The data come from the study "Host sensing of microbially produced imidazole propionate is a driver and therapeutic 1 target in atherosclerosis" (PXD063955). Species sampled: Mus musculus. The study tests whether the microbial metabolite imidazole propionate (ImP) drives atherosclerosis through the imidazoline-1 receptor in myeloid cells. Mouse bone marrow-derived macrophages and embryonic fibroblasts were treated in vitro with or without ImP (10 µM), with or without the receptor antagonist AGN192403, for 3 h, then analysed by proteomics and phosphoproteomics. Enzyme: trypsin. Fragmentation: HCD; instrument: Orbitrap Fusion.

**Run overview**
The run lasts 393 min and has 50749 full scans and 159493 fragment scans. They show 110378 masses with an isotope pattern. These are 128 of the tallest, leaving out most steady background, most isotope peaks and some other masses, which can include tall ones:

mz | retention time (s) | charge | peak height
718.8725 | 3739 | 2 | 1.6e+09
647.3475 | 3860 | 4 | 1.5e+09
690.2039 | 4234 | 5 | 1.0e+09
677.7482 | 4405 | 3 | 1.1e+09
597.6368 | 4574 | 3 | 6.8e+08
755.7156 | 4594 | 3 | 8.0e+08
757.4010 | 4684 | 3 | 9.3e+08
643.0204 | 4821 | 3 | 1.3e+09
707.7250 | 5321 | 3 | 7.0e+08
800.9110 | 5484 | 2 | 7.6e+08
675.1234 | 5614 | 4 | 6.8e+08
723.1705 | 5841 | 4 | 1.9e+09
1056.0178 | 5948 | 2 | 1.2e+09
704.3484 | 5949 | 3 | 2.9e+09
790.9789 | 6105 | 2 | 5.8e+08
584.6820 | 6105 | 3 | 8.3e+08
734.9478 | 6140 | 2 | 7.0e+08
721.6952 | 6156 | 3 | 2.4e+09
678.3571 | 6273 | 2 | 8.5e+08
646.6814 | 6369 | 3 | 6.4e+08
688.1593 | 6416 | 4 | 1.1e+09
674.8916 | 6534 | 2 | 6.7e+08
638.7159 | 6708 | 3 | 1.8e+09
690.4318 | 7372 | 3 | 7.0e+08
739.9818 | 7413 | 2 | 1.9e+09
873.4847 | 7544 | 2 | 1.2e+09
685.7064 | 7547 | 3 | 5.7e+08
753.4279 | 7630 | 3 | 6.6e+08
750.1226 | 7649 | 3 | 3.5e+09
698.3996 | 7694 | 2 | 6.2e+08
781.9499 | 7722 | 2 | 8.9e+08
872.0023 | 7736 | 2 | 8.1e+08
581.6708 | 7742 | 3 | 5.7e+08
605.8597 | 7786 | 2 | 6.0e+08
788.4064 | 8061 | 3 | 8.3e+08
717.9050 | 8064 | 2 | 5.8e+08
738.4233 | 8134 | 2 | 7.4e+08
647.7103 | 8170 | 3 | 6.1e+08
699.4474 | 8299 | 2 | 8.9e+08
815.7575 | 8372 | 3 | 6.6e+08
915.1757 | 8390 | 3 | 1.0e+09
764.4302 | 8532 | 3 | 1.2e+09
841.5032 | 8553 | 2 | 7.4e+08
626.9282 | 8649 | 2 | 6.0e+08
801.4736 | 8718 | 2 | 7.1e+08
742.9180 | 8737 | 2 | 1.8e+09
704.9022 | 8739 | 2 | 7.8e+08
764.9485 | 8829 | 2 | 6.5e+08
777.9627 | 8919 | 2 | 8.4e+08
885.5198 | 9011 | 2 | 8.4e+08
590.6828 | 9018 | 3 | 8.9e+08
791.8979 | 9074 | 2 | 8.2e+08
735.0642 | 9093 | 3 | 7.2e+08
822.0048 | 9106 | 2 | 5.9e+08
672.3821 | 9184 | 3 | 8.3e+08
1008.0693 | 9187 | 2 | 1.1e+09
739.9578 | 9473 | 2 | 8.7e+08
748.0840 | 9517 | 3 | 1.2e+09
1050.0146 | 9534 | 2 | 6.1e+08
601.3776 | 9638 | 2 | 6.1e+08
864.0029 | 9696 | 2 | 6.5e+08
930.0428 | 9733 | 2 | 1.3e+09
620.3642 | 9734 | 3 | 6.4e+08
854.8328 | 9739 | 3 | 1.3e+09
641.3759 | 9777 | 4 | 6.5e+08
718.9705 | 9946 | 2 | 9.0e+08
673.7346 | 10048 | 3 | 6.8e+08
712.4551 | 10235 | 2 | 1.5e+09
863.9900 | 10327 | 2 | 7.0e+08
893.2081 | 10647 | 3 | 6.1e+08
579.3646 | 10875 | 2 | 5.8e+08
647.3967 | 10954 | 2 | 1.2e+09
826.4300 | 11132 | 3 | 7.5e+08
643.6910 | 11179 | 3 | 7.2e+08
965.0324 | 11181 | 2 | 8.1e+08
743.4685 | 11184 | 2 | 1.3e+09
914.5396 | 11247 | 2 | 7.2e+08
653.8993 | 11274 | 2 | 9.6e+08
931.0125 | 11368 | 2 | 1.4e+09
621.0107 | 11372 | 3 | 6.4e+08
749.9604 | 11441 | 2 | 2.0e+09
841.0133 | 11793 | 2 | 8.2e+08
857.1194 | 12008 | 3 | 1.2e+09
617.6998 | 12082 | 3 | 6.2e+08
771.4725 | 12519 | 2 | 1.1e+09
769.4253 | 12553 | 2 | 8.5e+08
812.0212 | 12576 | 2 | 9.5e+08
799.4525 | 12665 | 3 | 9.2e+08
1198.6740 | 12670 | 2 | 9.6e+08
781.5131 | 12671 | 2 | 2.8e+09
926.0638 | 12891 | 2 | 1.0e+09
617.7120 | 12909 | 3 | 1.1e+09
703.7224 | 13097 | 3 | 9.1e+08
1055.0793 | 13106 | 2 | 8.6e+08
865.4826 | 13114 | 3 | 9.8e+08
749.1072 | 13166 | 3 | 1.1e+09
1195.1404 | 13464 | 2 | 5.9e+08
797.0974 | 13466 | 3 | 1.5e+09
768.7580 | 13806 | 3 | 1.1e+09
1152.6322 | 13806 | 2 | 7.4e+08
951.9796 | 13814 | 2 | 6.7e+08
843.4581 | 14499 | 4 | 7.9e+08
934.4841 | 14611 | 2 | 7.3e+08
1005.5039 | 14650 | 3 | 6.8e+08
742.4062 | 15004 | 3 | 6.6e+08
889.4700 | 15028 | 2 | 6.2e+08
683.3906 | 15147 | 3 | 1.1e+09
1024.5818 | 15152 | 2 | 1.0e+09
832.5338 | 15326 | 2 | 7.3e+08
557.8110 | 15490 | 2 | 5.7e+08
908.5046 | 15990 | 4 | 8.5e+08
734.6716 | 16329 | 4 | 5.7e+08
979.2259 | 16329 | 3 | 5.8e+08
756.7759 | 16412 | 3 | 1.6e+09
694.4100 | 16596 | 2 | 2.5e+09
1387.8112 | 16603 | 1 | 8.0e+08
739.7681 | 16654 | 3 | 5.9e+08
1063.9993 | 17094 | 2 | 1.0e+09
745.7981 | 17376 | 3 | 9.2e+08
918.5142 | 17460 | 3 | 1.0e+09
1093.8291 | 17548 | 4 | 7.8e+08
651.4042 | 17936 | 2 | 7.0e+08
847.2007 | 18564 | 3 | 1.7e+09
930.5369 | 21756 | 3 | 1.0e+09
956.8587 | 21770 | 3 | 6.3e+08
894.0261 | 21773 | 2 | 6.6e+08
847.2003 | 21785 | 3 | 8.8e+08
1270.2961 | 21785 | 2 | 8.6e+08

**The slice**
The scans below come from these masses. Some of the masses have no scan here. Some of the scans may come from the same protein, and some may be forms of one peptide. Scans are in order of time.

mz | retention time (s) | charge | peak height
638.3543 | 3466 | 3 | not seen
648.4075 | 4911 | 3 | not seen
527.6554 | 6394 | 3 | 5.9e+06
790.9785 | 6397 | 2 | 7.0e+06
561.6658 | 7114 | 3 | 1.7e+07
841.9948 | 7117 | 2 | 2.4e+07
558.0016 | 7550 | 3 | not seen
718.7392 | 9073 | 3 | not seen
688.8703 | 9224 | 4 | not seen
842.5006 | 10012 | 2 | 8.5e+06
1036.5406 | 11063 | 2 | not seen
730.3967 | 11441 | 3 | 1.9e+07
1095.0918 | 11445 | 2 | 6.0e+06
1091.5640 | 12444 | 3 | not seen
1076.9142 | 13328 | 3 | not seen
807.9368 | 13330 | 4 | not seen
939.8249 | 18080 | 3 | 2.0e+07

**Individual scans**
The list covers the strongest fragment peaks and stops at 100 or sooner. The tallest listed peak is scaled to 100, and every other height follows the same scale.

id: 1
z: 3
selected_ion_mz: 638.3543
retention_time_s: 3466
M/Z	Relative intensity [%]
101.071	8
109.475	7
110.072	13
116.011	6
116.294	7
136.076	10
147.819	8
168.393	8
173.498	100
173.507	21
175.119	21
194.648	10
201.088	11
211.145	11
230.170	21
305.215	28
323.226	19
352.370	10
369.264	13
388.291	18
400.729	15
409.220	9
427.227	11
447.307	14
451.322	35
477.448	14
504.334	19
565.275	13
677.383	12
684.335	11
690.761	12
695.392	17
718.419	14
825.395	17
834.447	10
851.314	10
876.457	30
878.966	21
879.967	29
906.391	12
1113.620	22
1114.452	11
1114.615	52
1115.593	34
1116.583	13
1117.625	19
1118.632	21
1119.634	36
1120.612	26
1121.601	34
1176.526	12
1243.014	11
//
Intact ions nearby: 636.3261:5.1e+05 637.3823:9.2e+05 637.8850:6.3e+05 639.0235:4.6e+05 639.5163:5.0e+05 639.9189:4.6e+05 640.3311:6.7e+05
Suggested sequence: [+304.2071]-K[+304.2071]GVNPEDDFQR (confidence 40%)
Source protein: Probable rRNA-processing protein EBP2 (Ebna1bp2, Q9D903), if the peptide is right
Peak identities: 101.071: imm(Q); 175.119: y1; 305.215: tag ion; 369.264: b1^2+; 447.307: b3^2+; 504.334: b4^2+; 565.275: y4; 906.391: y7; 1176.526: y10

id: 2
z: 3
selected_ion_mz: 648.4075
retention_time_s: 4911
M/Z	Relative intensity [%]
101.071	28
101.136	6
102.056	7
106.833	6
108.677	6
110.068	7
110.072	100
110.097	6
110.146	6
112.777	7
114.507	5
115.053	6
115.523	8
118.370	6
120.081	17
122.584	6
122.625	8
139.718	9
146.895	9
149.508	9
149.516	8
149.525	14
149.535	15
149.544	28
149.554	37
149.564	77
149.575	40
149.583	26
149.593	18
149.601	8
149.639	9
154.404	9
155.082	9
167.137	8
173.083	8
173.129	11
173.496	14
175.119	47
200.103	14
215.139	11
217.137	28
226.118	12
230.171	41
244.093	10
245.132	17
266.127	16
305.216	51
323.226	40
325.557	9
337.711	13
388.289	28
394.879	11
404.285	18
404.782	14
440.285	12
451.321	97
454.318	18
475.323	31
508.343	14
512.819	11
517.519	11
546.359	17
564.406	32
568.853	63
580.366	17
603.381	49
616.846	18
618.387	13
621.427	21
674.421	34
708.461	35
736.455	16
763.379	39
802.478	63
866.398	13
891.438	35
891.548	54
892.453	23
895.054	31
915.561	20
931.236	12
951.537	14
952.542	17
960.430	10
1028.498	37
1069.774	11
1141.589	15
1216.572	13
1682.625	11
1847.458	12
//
Suggested sequence: [+304.2071]-K[+304.2071]AVNDVSGLK[+304.2071] (confidence 90%)
Source protein: Probable rRNA-processing protein EBP2 (Ebna1bp2, Q9D903)
Peak identities: 305.216: tag ion; 404.782: b2^2+; 451.321: y1; 454.318: b3^2+; 564.406: y2; 568.853: b5^2+; 618.387: b6^2+; 621.427: y3; 708.461: y4

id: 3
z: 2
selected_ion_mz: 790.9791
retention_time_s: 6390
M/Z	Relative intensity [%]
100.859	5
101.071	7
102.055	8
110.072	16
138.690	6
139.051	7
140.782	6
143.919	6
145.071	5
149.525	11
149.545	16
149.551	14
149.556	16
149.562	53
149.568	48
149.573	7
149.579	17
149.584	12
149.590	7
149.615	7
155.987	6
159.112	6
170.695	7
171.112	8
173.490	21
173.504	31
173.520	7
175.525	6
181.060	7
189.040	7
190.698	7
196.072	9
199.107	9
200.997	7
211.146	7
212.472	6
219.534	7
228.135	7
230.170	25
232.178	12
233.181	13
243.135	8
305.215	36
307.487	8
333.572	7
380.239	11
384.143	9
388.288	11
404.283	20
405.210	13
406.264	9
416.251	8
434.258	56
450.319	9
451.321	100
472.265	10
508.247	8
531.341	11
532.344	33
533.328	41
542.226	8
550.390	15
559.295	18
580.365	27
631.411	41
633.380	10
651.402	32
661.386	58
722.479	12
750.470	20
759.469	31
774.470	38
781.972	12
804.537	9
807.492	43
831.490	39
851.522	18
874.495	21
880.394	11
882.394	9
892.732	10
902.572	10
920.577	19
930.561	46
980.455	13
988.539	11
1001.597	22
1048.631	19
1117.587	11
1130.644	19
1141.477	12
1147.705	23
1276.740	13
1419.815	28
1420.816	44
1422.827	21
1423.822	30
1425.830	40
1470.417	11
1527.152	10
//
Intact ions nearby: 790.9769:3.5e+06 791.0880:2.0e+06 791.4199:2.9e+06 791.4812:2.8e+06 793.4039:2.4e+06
Suggested sequence: [+304.2071]-EVQLGVAEK[+304.2071] (confidence 99%)
Source protein: RNA-binding motif protein, X-linked 2 (Rbmx2, Q8R0F5)
Peak identities: 101.071: imm(Q); 102.055: imm(E); 228.135: internal GVA; 305.215: tag ion; 406.264: a1; 434.258: b1; 451.321: y1; 533.328: b2; 580.365: y2; 651.402: y3; 661.386: b3; 750.470: y4; 774.470: b4; 781.972: parent-H2O^2+; 807.492: y5; 831.490: b5; 902.572: y6-H2O; 920.577: y6; 930.561: b6; 1001.597: b7; 1048.631: y7; 1130.644: b8; 1147.705: y8
Probable co-eluting peptide: [+304.2071]-VQVQDNEGC[+57.0215]SVEATVK[+304.2071] (3+), giving 532.344: b2; 550.390: y2; 631.411: b3; 722.479: y4; 759.469: b4; 851.522: y5; 874.495: b5; 988.539: b6; 1117.587: b7

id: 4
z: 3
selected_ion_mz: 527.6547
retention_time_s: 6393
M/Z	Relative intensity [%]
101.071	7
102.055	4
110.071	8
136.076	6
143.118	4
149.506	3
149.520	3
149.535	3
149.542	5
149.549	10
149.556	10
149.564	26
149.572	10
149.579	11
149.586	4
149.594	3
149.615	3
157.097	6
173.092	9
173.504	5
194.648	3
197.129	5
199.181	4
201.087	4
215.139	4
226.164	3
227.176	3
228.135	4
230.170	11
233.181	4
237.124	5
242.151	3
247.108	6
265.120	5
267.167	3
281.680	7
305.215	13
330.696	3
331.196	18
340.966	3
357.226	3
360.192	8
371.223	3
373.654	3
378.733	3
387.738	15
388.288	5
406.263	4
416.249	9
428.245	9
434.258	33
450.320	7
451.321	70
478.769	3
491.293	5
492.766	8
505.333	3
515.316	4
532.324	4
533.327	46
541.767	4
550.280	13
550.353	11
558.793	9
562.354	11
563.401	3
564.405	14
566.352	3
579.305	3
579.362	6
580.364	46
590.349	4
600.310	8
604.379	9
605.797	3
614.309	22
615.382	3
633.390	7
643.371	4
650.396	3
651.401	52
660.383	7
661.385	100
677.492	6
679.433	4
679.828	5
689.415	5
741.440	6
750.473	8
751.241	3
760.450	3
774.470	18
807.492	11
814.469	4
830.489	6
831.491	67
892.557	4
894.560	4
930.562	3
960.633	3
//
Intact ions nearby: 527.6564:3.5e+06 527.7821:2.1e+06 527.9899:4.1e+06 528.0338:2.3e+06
The same neutral mass as scan 3, in a different charge state and at about the same time. Shared peaks include scan 3's b4, b5, b6, y1, y2, y3, y4 and y5.
Suggested sequence: [+304.2071]-EVQLGVAEK[+304.2071] (confidence 99%)
Source protein: RNA-binding motif protein, X-linked 2 (Rbmx2, Q8R0F5)
Peak identities: 101.071: imm(Q); 102.055: imm(E); 157.097: internal GV; 173.092: internal AE-CO; 201.087: internal AE; 226.164: y1^2+; 228.135: internal VQ; 242.151: internal QL; 281.680: y2-H2O^2+; 305.215: tag ion; 406.263: a1; 434.258: b1; 451.321: y1; 505.333: a2; 515.316: b2-H2O; 533.327: b2; 562.354: y2-H2O; 580.364: y2; 633.390: a3; 643.371: b3-H2O; 651.401: y3; 661.385: b3; 750.473: y4; 774.470: b4; 807.492: y5; 814.469: b5-NH3; 831.491: b5; 930.562: b6

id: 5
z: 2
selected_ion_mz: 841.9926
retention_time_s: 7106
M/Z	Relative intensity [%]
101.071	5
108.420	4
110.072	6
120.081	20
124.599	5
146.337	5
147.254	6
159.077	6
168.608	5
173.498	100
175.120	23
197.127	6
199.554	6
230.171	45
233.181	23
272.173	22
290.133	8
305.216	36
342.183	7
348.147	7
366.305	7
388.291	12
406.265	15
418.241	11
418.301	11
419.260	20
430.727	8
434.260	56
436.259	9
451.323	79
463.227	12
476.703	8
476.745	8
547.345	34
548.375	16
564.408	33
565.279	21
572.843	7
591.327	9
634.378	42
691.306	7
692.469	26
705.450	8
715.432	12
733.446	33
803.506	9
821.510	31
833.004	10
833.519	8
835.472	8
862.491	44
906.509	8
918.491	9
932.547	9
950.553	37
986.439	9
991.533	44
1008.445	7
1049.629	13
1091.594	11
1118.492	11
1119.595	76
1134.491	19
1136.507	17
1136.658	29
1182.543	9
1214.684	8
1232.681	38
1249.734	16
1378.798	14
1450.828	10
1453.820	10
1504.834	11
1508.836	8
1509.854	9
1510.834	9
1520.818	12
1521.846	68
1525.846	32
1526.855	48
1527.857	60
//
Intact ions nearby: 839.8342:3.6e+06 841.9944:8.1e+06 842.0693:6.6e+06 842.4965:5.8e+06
Suggested sequence: [+304.2071]-ELSVEEQIK[+304.2071] (confidence 99%)
Source protein: LIM domain and actin-binding protein 1 (Lima1, Q9ERG0)
Peak identities: 101.071: imm(Q); 305.216: tag ion; 406.265: a1; 434.260: b1; 451.323: y1; 547.345: b2; 564.408: y2; 634.378: b3; 692.469: y3; 705.450: a4; 715.432: b4-H2O; 733.446: b4; 803.506: y4-H2O; 821.510: y4; 862.491: b5; 932.547: y5-H2O; 950.553: y5; 991.533: b6; 1049.629: y6; 1091.594: a7; 1119.595: b7; 1136.658: y7; 1232.681: b8; 1249.734: y8

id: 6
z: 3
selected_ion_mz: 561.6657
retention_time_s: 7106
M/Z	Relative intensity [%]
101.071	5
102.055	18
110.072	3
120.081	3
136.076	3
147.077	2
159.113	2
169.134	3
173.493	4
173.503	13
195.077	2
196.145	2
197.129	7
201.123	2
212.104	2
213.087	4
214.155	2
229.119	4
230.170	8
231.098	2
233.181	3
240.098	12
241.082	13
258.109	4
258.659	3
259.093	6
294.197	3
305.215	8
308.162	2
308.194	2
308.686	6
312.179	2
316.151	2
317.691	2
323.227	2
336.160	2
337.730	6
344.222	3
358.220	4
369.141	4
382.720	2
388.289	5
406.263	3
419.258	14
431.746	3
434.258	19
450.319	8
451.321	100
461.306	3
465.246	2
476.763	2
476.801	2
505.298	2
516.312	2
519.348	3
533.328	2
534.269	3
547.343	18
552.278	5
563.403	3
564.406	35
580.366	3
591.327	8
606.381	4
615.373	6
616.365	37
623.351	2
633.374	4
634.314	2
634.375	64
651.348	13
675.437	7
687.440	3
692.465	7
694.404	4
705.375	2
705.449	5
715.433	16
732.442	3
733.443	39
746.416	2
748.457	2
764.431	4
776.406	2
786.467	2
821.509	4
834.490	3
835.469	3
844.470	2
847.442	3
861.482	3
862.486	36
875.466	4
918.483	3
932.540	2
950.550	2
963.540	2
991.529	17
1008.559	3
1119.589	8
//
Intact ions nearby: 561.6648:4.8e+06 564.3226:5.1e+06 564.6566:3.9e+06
The same neutral mass as scan 5, at another charge and at about the same time. Recurring here: scan 5's b5, b6, b7, y1, y2, y3, y4 and y5.
Suggested sequence: [+304.2071]-ELSVEEQIK[+304.2071] (confidence 99%)
Source protein: LIM domain and actin-binding protein 1 (Lima1, Q9ERG0)
Peak identities: 101.071: imm(Q); 102.055: imm(E); 201.123: internal LS; 229.119: internal VE; 231.098: internal EE-CO; 240.098: internal EQ-H2O; 241.082: internal EE-H2O; 258.109: internal EQ; 259.093: internal EE; 305.215: tag ion; 316.151: internal SVE; 406.263: a1; 434.258: b1; 451.321: y1; 516.312: y6-H2O^2+; 519.348: a2; 547.343: b2; 564.406: y2; 606.381: a3; 616.365: b3-H2O; 634.375: b3; 675.437: y3-NH3; 692.465: y3; 705.449: a4; 715.433: b4-H2O; 733.443: b4; 821.509: y4; 834.490: a5; 844.470: b5-H2O; 862.486: b5; 932.540: y5-H2O; 950.550: y5; 963.540: a6; 991.529: b6; 1119.589: b7

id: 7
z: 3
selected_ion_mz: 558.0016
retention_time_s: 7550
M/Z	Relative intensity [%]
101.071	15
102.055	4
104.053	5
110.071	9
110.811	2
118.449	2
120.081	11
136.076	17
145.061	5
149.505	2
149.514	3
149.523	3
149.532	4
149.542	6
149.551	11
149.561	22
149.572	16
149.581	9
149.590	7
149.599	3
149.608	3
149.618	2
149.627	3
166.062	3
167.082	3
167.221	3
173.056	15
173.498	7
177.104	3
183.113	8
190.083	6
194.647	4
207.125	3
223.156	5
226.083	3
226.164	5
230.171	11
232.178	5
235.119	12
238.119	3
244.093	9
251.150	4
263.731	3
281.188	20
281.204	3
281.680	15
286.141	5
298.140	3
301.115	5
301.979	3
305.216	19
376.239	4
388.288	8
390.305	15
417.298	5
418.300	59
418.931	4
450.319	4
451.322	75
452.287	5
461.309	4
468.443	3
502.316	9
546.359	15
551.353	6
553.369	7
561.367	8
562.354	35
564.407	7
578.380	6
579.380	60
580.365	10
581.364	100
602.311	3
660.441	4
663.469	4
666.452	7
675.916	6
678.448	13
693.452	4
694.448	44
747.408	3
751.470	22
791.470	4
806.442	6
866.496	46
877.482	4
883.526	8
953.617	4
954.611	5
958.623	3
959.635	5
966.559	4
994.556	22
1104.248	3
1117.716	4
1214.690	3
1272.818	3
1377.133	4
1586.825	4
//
Suggested sequence: [+304.2071]-IYIGDQVQK[+304.2071] (confidence 99%)
Source protein: Exportin-7 (Xpo7, Q9EPK7)
Peak identities: 101.071: imm(Q); 136.076: imm(Y); 145.061: internal GD-CO; 173.056: internal GD; 226.164: y1^2+; 244.093: internal DQ; 281.680: y2-NH3^2+; 286.141: internal IGD; 301.115: internal GDQ; 305.216: tag ion; 390.305: a1; 418.300: b1; 451.322: y1; 553.369: a2; 561.367: y2-H2O; 562.354: y2-NH3; 579.380: y2; 581.364: b2; 660.441: y3-H2O; 666.452: a3; 678.448: y3; 694.448: b3; 751.470: b4; 866.496: b5; 966.559: a6; 994.556: b6

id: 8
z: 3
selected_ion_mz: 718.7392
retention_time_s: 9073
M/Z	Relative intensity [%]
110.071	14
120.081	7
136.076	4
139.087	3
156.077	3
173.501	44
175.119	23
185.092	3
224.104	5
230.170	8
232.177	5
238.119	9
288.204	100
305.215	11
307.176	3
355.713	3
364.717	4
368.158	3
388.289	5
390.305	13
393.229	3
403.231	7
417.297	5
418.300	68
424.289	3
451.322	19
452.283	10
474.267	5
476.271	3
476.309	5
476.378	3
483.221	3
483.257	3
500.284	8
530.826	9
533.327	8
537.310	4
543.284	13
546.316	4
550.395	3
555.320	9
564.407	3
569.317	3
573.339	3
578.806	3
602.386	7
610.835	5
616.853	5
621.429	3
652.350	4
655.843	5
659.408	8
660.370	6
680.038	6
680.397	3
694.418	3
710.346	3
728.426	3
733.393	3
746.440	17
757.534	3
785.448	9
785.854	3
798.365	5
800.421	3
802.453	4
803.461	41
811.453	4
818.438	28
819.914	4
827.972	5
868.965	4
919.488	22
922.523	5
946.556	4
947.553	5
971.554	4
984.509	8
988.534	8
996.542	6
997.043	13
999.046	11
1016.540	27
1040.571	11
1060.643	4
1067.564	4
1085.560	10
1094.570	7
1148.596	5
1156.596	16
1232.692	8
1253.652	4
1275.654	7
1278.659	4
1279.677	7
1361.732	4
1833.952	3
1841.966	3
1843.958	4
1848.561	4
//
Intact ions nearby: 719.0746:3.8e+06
Suggested sequence: [+304.2071]-LDFLEGDQK[+304.2071]PVER (confidence 99%)
Source protein: Probable rRNA-processing protein EBP2 (Ebna1bp2, Q9D903)
Peak identities: 120.081: imm(F); 175.119: y1; 305.215: tag ion; 390.305: a1; 403.231: y3; 418.300: b1; 483.257: y4-NH3; 500.284: y4; 530.826: y6^2+; 533.327: b2; 616.853: y8^2+; 680.397: b3; 802.453: y11-H2O^2+; 811.453: y11^2+; 827.972: b9^2+; 868.965: y12^2+; 922.523: b5; 1060.643: y6; 1094.570: b7; 1232.692: y8; 1361.732: y9

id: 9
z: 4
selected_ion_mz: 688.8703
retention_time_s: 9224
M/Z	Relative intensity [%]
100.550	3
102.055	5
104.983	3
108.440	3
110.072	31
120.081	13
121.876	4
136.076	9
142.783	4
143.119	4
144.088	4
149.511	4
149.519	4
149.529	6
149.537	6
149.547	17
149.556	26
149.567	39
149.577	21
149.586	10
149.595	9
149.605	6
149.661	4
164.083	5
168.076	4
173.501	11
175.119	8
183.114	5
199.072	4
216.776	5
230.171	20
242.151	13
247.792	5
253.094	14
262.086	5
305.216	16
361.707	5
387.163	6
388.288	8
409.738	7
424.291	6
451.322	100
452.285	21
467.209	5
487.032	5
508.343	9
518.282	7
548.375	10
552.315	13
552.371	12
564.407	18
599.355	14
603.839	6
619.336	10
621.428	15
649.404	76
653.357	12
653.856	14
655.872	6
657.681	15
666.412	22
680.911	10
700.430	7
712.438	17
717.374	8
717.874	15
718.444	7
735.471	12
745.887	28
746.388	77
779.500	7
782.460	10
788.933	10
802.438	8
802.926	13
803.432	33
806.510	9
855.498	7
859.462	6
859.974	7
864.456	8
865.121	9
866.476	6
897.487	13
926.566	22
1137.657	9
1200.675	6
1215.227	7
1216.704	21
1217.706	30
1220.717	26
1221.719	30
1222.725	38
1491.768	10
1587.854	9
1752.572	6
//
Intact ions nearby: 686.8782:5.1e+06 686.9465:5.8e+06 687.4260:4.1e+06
Suggested sequence: none found

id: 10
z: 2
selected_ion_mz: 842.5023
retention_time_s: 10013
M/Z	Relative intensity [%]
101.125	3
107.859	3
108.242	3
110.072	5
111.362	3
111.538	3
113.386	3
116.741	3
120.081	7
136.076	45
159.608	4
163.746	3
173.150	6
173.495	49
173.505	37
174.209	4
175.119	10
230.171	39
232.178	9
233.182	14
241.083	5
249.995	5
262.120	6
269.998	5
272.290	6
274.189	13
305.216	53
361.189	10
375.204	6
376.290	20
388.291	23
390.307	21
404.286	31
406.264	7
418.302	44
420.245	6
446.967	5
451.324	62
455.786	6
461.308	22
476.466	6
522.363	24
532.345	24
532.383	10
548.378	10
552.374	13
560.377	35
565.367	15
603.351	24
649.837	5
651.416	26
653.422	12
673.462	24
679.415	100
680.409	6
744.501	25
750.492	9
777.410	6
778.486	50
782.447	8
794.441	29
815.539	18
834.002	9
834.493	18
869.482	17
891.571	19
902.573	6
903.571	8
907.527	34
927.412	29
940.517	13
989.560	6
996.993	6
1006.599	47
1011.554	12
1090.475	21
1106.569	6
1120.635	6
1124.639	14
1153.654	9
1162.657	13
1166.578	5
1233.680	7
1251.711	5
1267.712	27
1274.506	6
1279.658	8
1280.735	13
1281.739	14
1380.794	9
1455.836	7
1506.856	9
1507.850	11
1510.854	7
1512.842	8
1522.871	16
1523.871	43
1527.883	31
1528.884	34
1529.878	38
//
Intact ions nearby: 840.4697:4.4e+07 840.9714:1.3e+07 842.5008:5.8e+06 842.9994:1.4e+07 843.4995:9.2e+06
Suggested sequence: [+304.2071]-VGVLAASMEAK[+304.2071] (confidence 99%)
Source protein: LIM domain and actin-binding protein 1 (Lima1, Q9ERG0)
Peak identities: 305.216: tag ion; 376.290: a1; 404.286: b1; 451.324: y1; 461.308: b2; 522.363: y2; 532.383: a3; 560.377: b3; 603.351: y9-H2O^2+; 673.462: b4; 744.501: b5; 782.447: y4; 815.539: b6; 834.002: parent-NH3^2+; 869.482: y5; 902.573: b7; 940.517: y6; 1011.554: y7; 1124.639: y8; 1162.657: b9; 1280.735: y10; 1281.739: y10 isotope
Probable co-eluting peptide: [+304.2071]-INFVIDNNK[+304.2071] (2+), giving 532.345: b2; 565.367: y2; 679.415: b3; 778.486: b4; 794.441: y4; 891.571: b5; 907.527: y5; 1006.599: b6; 1267.712: y8

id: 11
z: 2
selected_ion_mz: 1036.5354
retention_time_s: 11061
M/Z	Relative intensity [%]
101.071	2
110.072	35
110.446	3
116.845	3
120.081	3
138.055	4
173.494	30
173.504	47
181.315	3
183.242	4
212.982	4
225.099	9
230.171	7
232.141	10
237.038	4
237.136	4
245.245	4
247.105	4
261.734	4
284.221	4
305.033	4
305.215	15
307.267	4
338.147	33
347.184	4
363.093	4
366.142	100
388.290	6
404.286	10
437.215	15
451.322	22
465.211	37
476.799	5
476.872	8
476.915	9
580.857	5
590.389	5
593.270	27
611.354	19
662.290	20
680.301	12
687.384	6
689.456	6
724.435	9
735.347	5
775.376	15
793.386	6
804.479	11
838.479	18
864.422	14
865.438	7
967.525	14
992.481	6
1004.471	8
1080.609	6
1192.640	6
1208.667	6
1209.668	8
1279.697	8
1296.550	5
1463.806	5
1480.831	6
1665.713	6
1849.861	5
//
Suggested sequence: [+42.0106]-ADHVQSLAQLENLC[+57.0215]K[+304.2071] (confidence 90%)
Source protein: Exportin-7 (Xpo7, Q9EPK7)
Peak identities: 101.071: imm(Q); 110.072: imm(H); 237.136: internal HV; 305.215: tag ion; 338.147: a3; 366.142: b3; 437.215: a4; 451.322: y1; 465.211: b4; 593.270: b5; 611.354: y2; 662.290: b6-H2O; 680.301: b6; 724.435: y3; 775.376: b7-H2O; 793.386: b7; 838.479: y4; 864.422: b8; 967.525: y5; 992.481: b9; 1080.609: y6; 1208.667: y7; 1209.668: y7 isotope; 1279.697: y8

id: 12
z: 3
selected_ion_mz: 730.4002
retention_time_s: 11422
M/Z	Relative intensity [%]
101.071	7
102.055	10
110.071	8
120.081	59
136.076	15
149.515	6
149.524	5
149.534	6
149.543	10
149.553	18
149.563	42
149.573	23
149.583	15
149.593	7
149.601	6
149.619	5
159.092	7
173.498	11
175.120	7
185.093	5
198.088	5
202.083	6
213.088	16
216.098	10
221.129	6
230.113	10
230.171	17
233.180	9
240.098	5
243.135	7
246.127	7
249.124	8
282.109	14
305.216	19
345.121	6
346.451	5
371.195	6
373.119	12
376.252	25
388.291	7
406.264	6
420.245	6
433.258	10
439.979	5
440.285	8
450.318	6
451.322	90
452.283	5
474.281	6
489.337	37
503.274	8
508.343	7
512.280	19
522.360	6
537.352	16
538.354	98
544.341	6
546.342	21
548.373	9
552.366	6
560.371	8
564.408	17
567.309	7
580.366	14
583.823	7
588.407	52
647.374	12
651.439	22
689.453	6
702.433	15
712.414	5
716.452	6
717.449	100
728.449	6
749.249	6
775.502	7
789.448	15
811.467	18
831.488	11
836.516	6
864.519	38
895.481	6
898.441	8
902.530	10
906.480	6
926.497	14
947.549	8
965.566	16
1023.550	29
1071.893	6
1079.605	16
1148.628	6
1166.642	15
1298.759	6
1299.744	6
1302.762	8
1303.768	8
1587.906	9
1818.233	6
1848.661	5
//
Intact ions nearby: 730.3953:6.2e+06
Suggested sequence: [+304.2071]-ALVEFTNSPDC[+57.0215]LSK[+304.2071] (confidence 99%)
Source protein: Exportin-7 (Xpo7, Q9EPK7)
Peak identities: 102.055: imm(E); 120.081: imm(F); 185.093: internal SP; 198.088: internal TN-H2O; 202.083: internal NS; 213.088: internal PD; 216.098: internal TN; 221.129: internal FT-CO; 249.124: internal FT; 305.216: tag ion; 373.119: internal PDC[+57.0215]; 376.252: b1; 451.322: y1; 489.337: b2; 503.274: y6-H2O^2+; 512.280: y6^2+; 538.354: y2; 588.407: b3; 651.439: y3; 689.453: a4; 717.449: b4; 811.467: y4; 864.519: b5; 926.497: y5; 947.549: b6-H2O; 965.566: b6; 1023.550: y6; 1079.605: b7; 1148.628: b8-H2O; 1166.642: b8

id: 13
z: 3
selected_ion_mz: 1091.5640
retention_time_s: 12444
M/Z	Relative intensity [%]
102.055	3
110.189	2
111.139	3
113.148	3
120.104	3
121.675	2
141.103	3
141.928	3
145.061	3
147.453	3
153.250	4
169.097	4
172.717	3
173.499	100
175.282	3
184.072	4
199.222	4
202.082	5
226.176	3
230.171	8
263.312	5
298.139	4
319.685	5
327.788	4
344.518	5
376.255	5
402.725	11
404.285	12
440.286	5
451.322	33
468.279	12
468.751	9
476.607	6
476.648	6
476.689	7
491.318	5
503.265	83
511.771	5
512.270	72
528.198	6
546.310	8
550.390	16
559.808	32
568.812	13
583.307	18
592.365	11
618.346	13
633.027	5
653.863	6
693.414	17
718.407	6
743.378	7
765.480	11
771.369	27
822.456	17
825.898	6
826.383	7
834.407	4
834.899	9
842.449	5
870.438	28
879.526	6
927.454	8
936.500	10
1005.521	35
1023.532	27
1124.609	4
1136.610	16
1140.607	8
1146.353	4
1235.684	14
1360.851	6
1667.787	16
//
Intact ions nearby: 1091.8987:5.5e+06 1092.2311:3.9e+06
Suggested sequence: [+304.2071]-VSTTENSLVALSVPAEDDTC[+57.0215]NSQVK[+304.2071] (confidence 99%)
Source protein: LIM domain and actin-binding protein 1 (Lima1, Q9ERG0)
Peak identities: 102.055: imm(E); 298.139: internal PAE; 404.285: b1; 451.322: y1; 491.318: b2; 511.771: y6-NH3^2+; 528.198: internal PAEDD; 550.390: y2; 592.365: b3; 693.414: b4; 765.480: y4; 822.456: b5; 834.407: y12^2+; 879.526: y5; 927.454: y14^2+; 936.500: b6; 1005.521: b7-H2O; 1023.532: b7; 1136.610: b8; 1140.607: y7; 1235.684: b9; 1667.787: y12

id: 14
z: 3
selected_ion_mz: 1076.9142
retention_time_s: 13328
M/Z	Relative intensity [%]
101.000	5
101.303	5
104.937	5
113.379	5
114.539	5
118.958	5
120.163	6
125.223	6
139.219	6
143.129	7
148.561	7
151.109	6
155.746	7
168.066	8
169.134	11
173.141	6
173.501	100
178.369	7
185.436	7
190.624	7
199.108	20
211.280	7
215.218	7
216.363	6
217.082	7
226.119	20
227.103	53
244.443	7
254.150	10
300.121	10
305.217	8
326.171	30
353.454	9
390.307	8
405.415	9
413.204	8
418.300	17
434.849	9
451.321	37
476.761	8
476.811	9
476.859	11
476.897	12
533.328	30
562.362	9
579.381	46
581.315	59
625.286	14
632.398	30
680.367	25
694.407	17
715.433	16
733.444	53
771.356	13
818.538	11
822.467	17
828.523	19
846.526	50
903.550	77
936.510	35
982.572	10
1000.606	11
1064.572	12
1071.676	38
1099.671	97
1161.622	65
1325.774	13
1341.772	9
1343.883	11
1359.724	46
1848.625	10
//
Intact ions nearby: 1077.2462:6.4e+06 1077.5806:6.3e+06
Suggested sequence: [+304.2071]-LDVTLGPVPEVSETQPTPQNQDQK[+304.2071] (confidence 99%)
Source protein: Probable rRNA-processing protein EBP2 (Ebna1bp2, Q9D903)
Peak identities: 199.108: internal PT; 217.082: internal SE; 226.119: internal QP; 227.103: internal PE; 254.150: internal GPV; 305.217: tag ion; 326.171: internal VPE; 390.307: a1; 413.204: internal PEVS; 418.300: b1; 451.321: y1; 533.328: b2; 579.381: y2; 581.315: y7^2+; 632.398: b3; 680.367: y9^2+; 694.407: y3; 715.433: b4-H2O; 733.444: b4; 818.538: a5; 822.467: y4; 828.523: b5-H2O; 846.526: b5; 903.550: b6; 936.510: y5; 1000.606: b7; 1064.572: y6; 1071.676: a8; 1099.671: b8; 1161.622: y7; 1325.774: b10; 1359.724: y9

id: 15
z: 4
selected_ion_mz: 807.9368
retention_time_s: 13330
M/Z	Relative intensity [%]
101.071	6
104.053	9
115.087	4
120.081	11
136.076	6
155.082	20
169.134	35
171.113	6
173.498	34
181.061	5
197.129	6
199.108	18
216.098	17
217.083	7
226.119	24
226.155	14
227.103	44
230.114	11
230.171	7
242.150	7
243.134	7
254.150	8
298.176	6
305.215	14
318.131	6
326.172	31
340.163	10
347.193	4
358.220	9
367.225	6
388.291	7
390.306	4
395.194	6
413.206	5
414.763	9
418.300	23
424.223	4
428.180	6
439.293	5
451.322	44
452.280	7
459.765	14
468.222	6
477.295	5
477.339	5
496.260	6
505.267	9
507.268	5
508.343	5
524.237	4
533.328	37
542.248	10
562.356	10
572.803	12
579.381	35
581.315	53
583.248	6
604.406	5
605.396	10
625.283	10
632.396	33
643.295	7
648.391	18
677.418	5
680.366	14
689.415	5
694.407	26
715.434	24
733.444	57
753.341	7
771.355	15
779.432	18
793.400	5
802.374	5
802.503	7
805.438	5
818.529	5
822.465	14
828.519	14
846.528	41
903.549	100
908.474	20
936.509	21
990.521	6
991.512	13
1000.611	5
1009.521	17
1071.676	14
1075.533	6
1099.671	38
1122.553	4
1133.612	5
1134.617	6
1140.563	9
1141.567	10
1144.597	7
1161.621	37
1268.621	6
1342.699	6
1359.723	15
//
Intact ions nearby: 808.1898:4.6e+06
The same neutral mass as scan 14, in a different charge state and at about the same time. Recurring here: scan 14's y2, y3, y4, y5, y7, y7^2+, y9 and y9^2+.
Suggested sequence: [+304.2071]-LDVTLGPVPEVSETQPTPQNQDQK[+304.2071] (confidence 99%)
Source protein: Probable rRNA-processing protein EBP2 (Ebna1bp2, Q9D903)
Peak identities: 101.071: imm(Q); 155.082: internal GP; 169.134: internal PV-CO; 171.113: internal LG; 197.129: internal PV; 199.108: internal PT; 217.083: internal SE; 226.119: internal QP; 227.103: internal PE; 230.114: internal TQ; 254.150: internal GPV; 305.215: tag ion; 318.131: internal SET; 326.172: internal VPE; 340.163: internal PQN; 390.306: a1; 413.206: internal PEVS; 418.300: b1; 424.223: internal QPTP; 451.322: y1; 468.222: internal PQNQ; 533.328: b2; 542.248: internal PEVSE; 562.356: y2-NH3; 572.803: y7-NH3^2+; 579.381: y2; 581.315: y7^2+; 583.248: internal PQNQD; 604.406: a3; 632.396: b3; 643.295: internal PEVSET; 680.366: y9^2+; 694.407: y3; 715.434: b4-H2O; 733.444: b4; 805.438: y4-NH3; 818.529: a5; 822.465: y4; 828.519: b5-H2O; 846.528: b5; 903.549: b6; 936.509: y5; 1000.611: b7; 1071.676: a8; 1099.671: b8; 1144.597: y7-NH3; 1161.621: y7; 1342.699: y9-NH3; 1359.723: y9

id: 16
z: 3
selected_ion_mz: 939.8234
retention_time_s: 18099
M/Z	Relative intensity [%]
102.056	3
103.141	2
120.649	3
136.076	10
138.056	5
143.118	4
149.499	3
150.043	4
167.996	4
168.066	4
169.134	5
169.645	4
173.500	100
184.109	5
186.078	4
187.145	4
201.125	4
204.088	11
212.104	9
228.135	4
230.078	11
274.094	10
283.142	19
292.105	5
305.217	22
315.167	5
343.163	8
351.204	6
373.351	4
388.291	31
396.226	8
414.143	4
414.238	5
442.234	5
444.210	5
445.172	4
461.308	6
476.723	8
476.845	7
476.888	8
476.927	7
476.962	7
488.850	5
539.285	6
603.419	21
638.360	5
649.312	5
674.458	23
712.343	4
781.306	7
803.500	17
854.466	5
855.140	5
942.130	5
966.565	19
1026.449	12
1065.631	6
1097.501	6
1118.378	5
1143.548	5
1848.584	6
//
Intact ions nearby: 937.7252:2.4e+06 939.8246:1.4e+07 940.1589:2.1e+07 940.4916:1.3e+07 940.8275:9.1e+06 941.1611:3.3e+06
Suggested sequence: unassigned

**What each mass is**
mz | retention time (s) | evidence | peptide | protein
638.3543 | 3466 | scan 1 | [+304.2071]-K[+304.2071]GVNPEDDFQR (only a guess) | Ebna1bp2, if the peptide is right
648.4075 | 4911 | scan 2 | [+304.2071]-K[+304.2071]AVNDVSGLK[+304.2071] | Ebna1bp2
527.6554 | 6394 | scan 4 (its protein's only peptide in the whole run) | [+304.2071]-EVQLGVAEK[+304.2071] | Rbmx2 (rests on one peptide)
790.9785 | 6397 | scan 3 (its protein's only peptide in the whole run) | [+304.2071]-EVQLGVAEK[+304.2071] | Rbmx2 (rests on one peptide)
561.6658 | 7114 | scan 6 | [+304.2071]-ELSVEEQIK[+304.2071] | Lima1
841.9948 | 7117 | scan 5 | [+304.2071]-ELSVEEQIK[+304.2071] | Lima1
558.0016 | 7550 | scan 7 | [+304.2071]-IYIGDQVQK[+304.2071] | Xpo7
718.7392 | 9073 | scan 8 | [+304.2071]-LDFLEGDQK[+304.2071]PVER | Ebna1bp2
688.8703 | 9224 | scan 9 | unknown | -
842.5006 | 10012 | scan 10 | [+304.2071]-VGVLAASMEAK[+304.2071] | Lima1
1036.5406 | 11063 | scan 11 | [+42.0106]-ADHVQSLAQLENLC[+57.0215]K[+304.2071] | Xpo7
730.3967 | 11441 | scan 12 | [+304.2071]-ALVEFTNSPDC[+57.0215]LSK[+304.2071] | Xpo7
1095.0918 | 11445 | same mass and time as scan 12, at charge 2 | [+304.2071]-ALVEFTNSPDC[+57.0215]LSK[+304.2071] | Xpo7
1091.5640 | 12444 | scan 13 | [+304.2071]-VSTTENSLVALSVPAEDDTC[+57.0215]NSQVK[+304.2071] | Lima1
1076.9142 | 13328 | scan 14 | [+304.2071]-LDVTLGPVPEVSETQPTPQNQDQK[+304.2071] | Ebna1bp2
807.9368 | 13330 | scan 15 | [+304.2071]-LDVTLGPVPEVSETQPTPQNQDQK[+304.2071] | Ebna1bp2
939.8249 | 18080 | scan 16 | unknown | -

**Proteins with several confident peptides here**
- Scans 2, 8, 14 and 15: 3 peptides of Probable rRNA-processing protein EBP2 (Ebna1bp2, Q9D903). These scans cover residues 45-54, 70-93 and 210-222 of its 306 residues. Scan 1 may belong here too.
- Scans 5, 6, 10 and 13: 3 peptides of LIM domain and actin-binding protein 1 (Lima1, Q9ERG0). These scans cover residues 323-347, 499-509 and 733-741 of its 753 residues.
- Scans 7, 11 and 12: 3 peptides of Exportin-7 (Xpo7, Q9EPK7). These scans cover residues 2-16, 33-46 and 560-568 of its 1087 residues.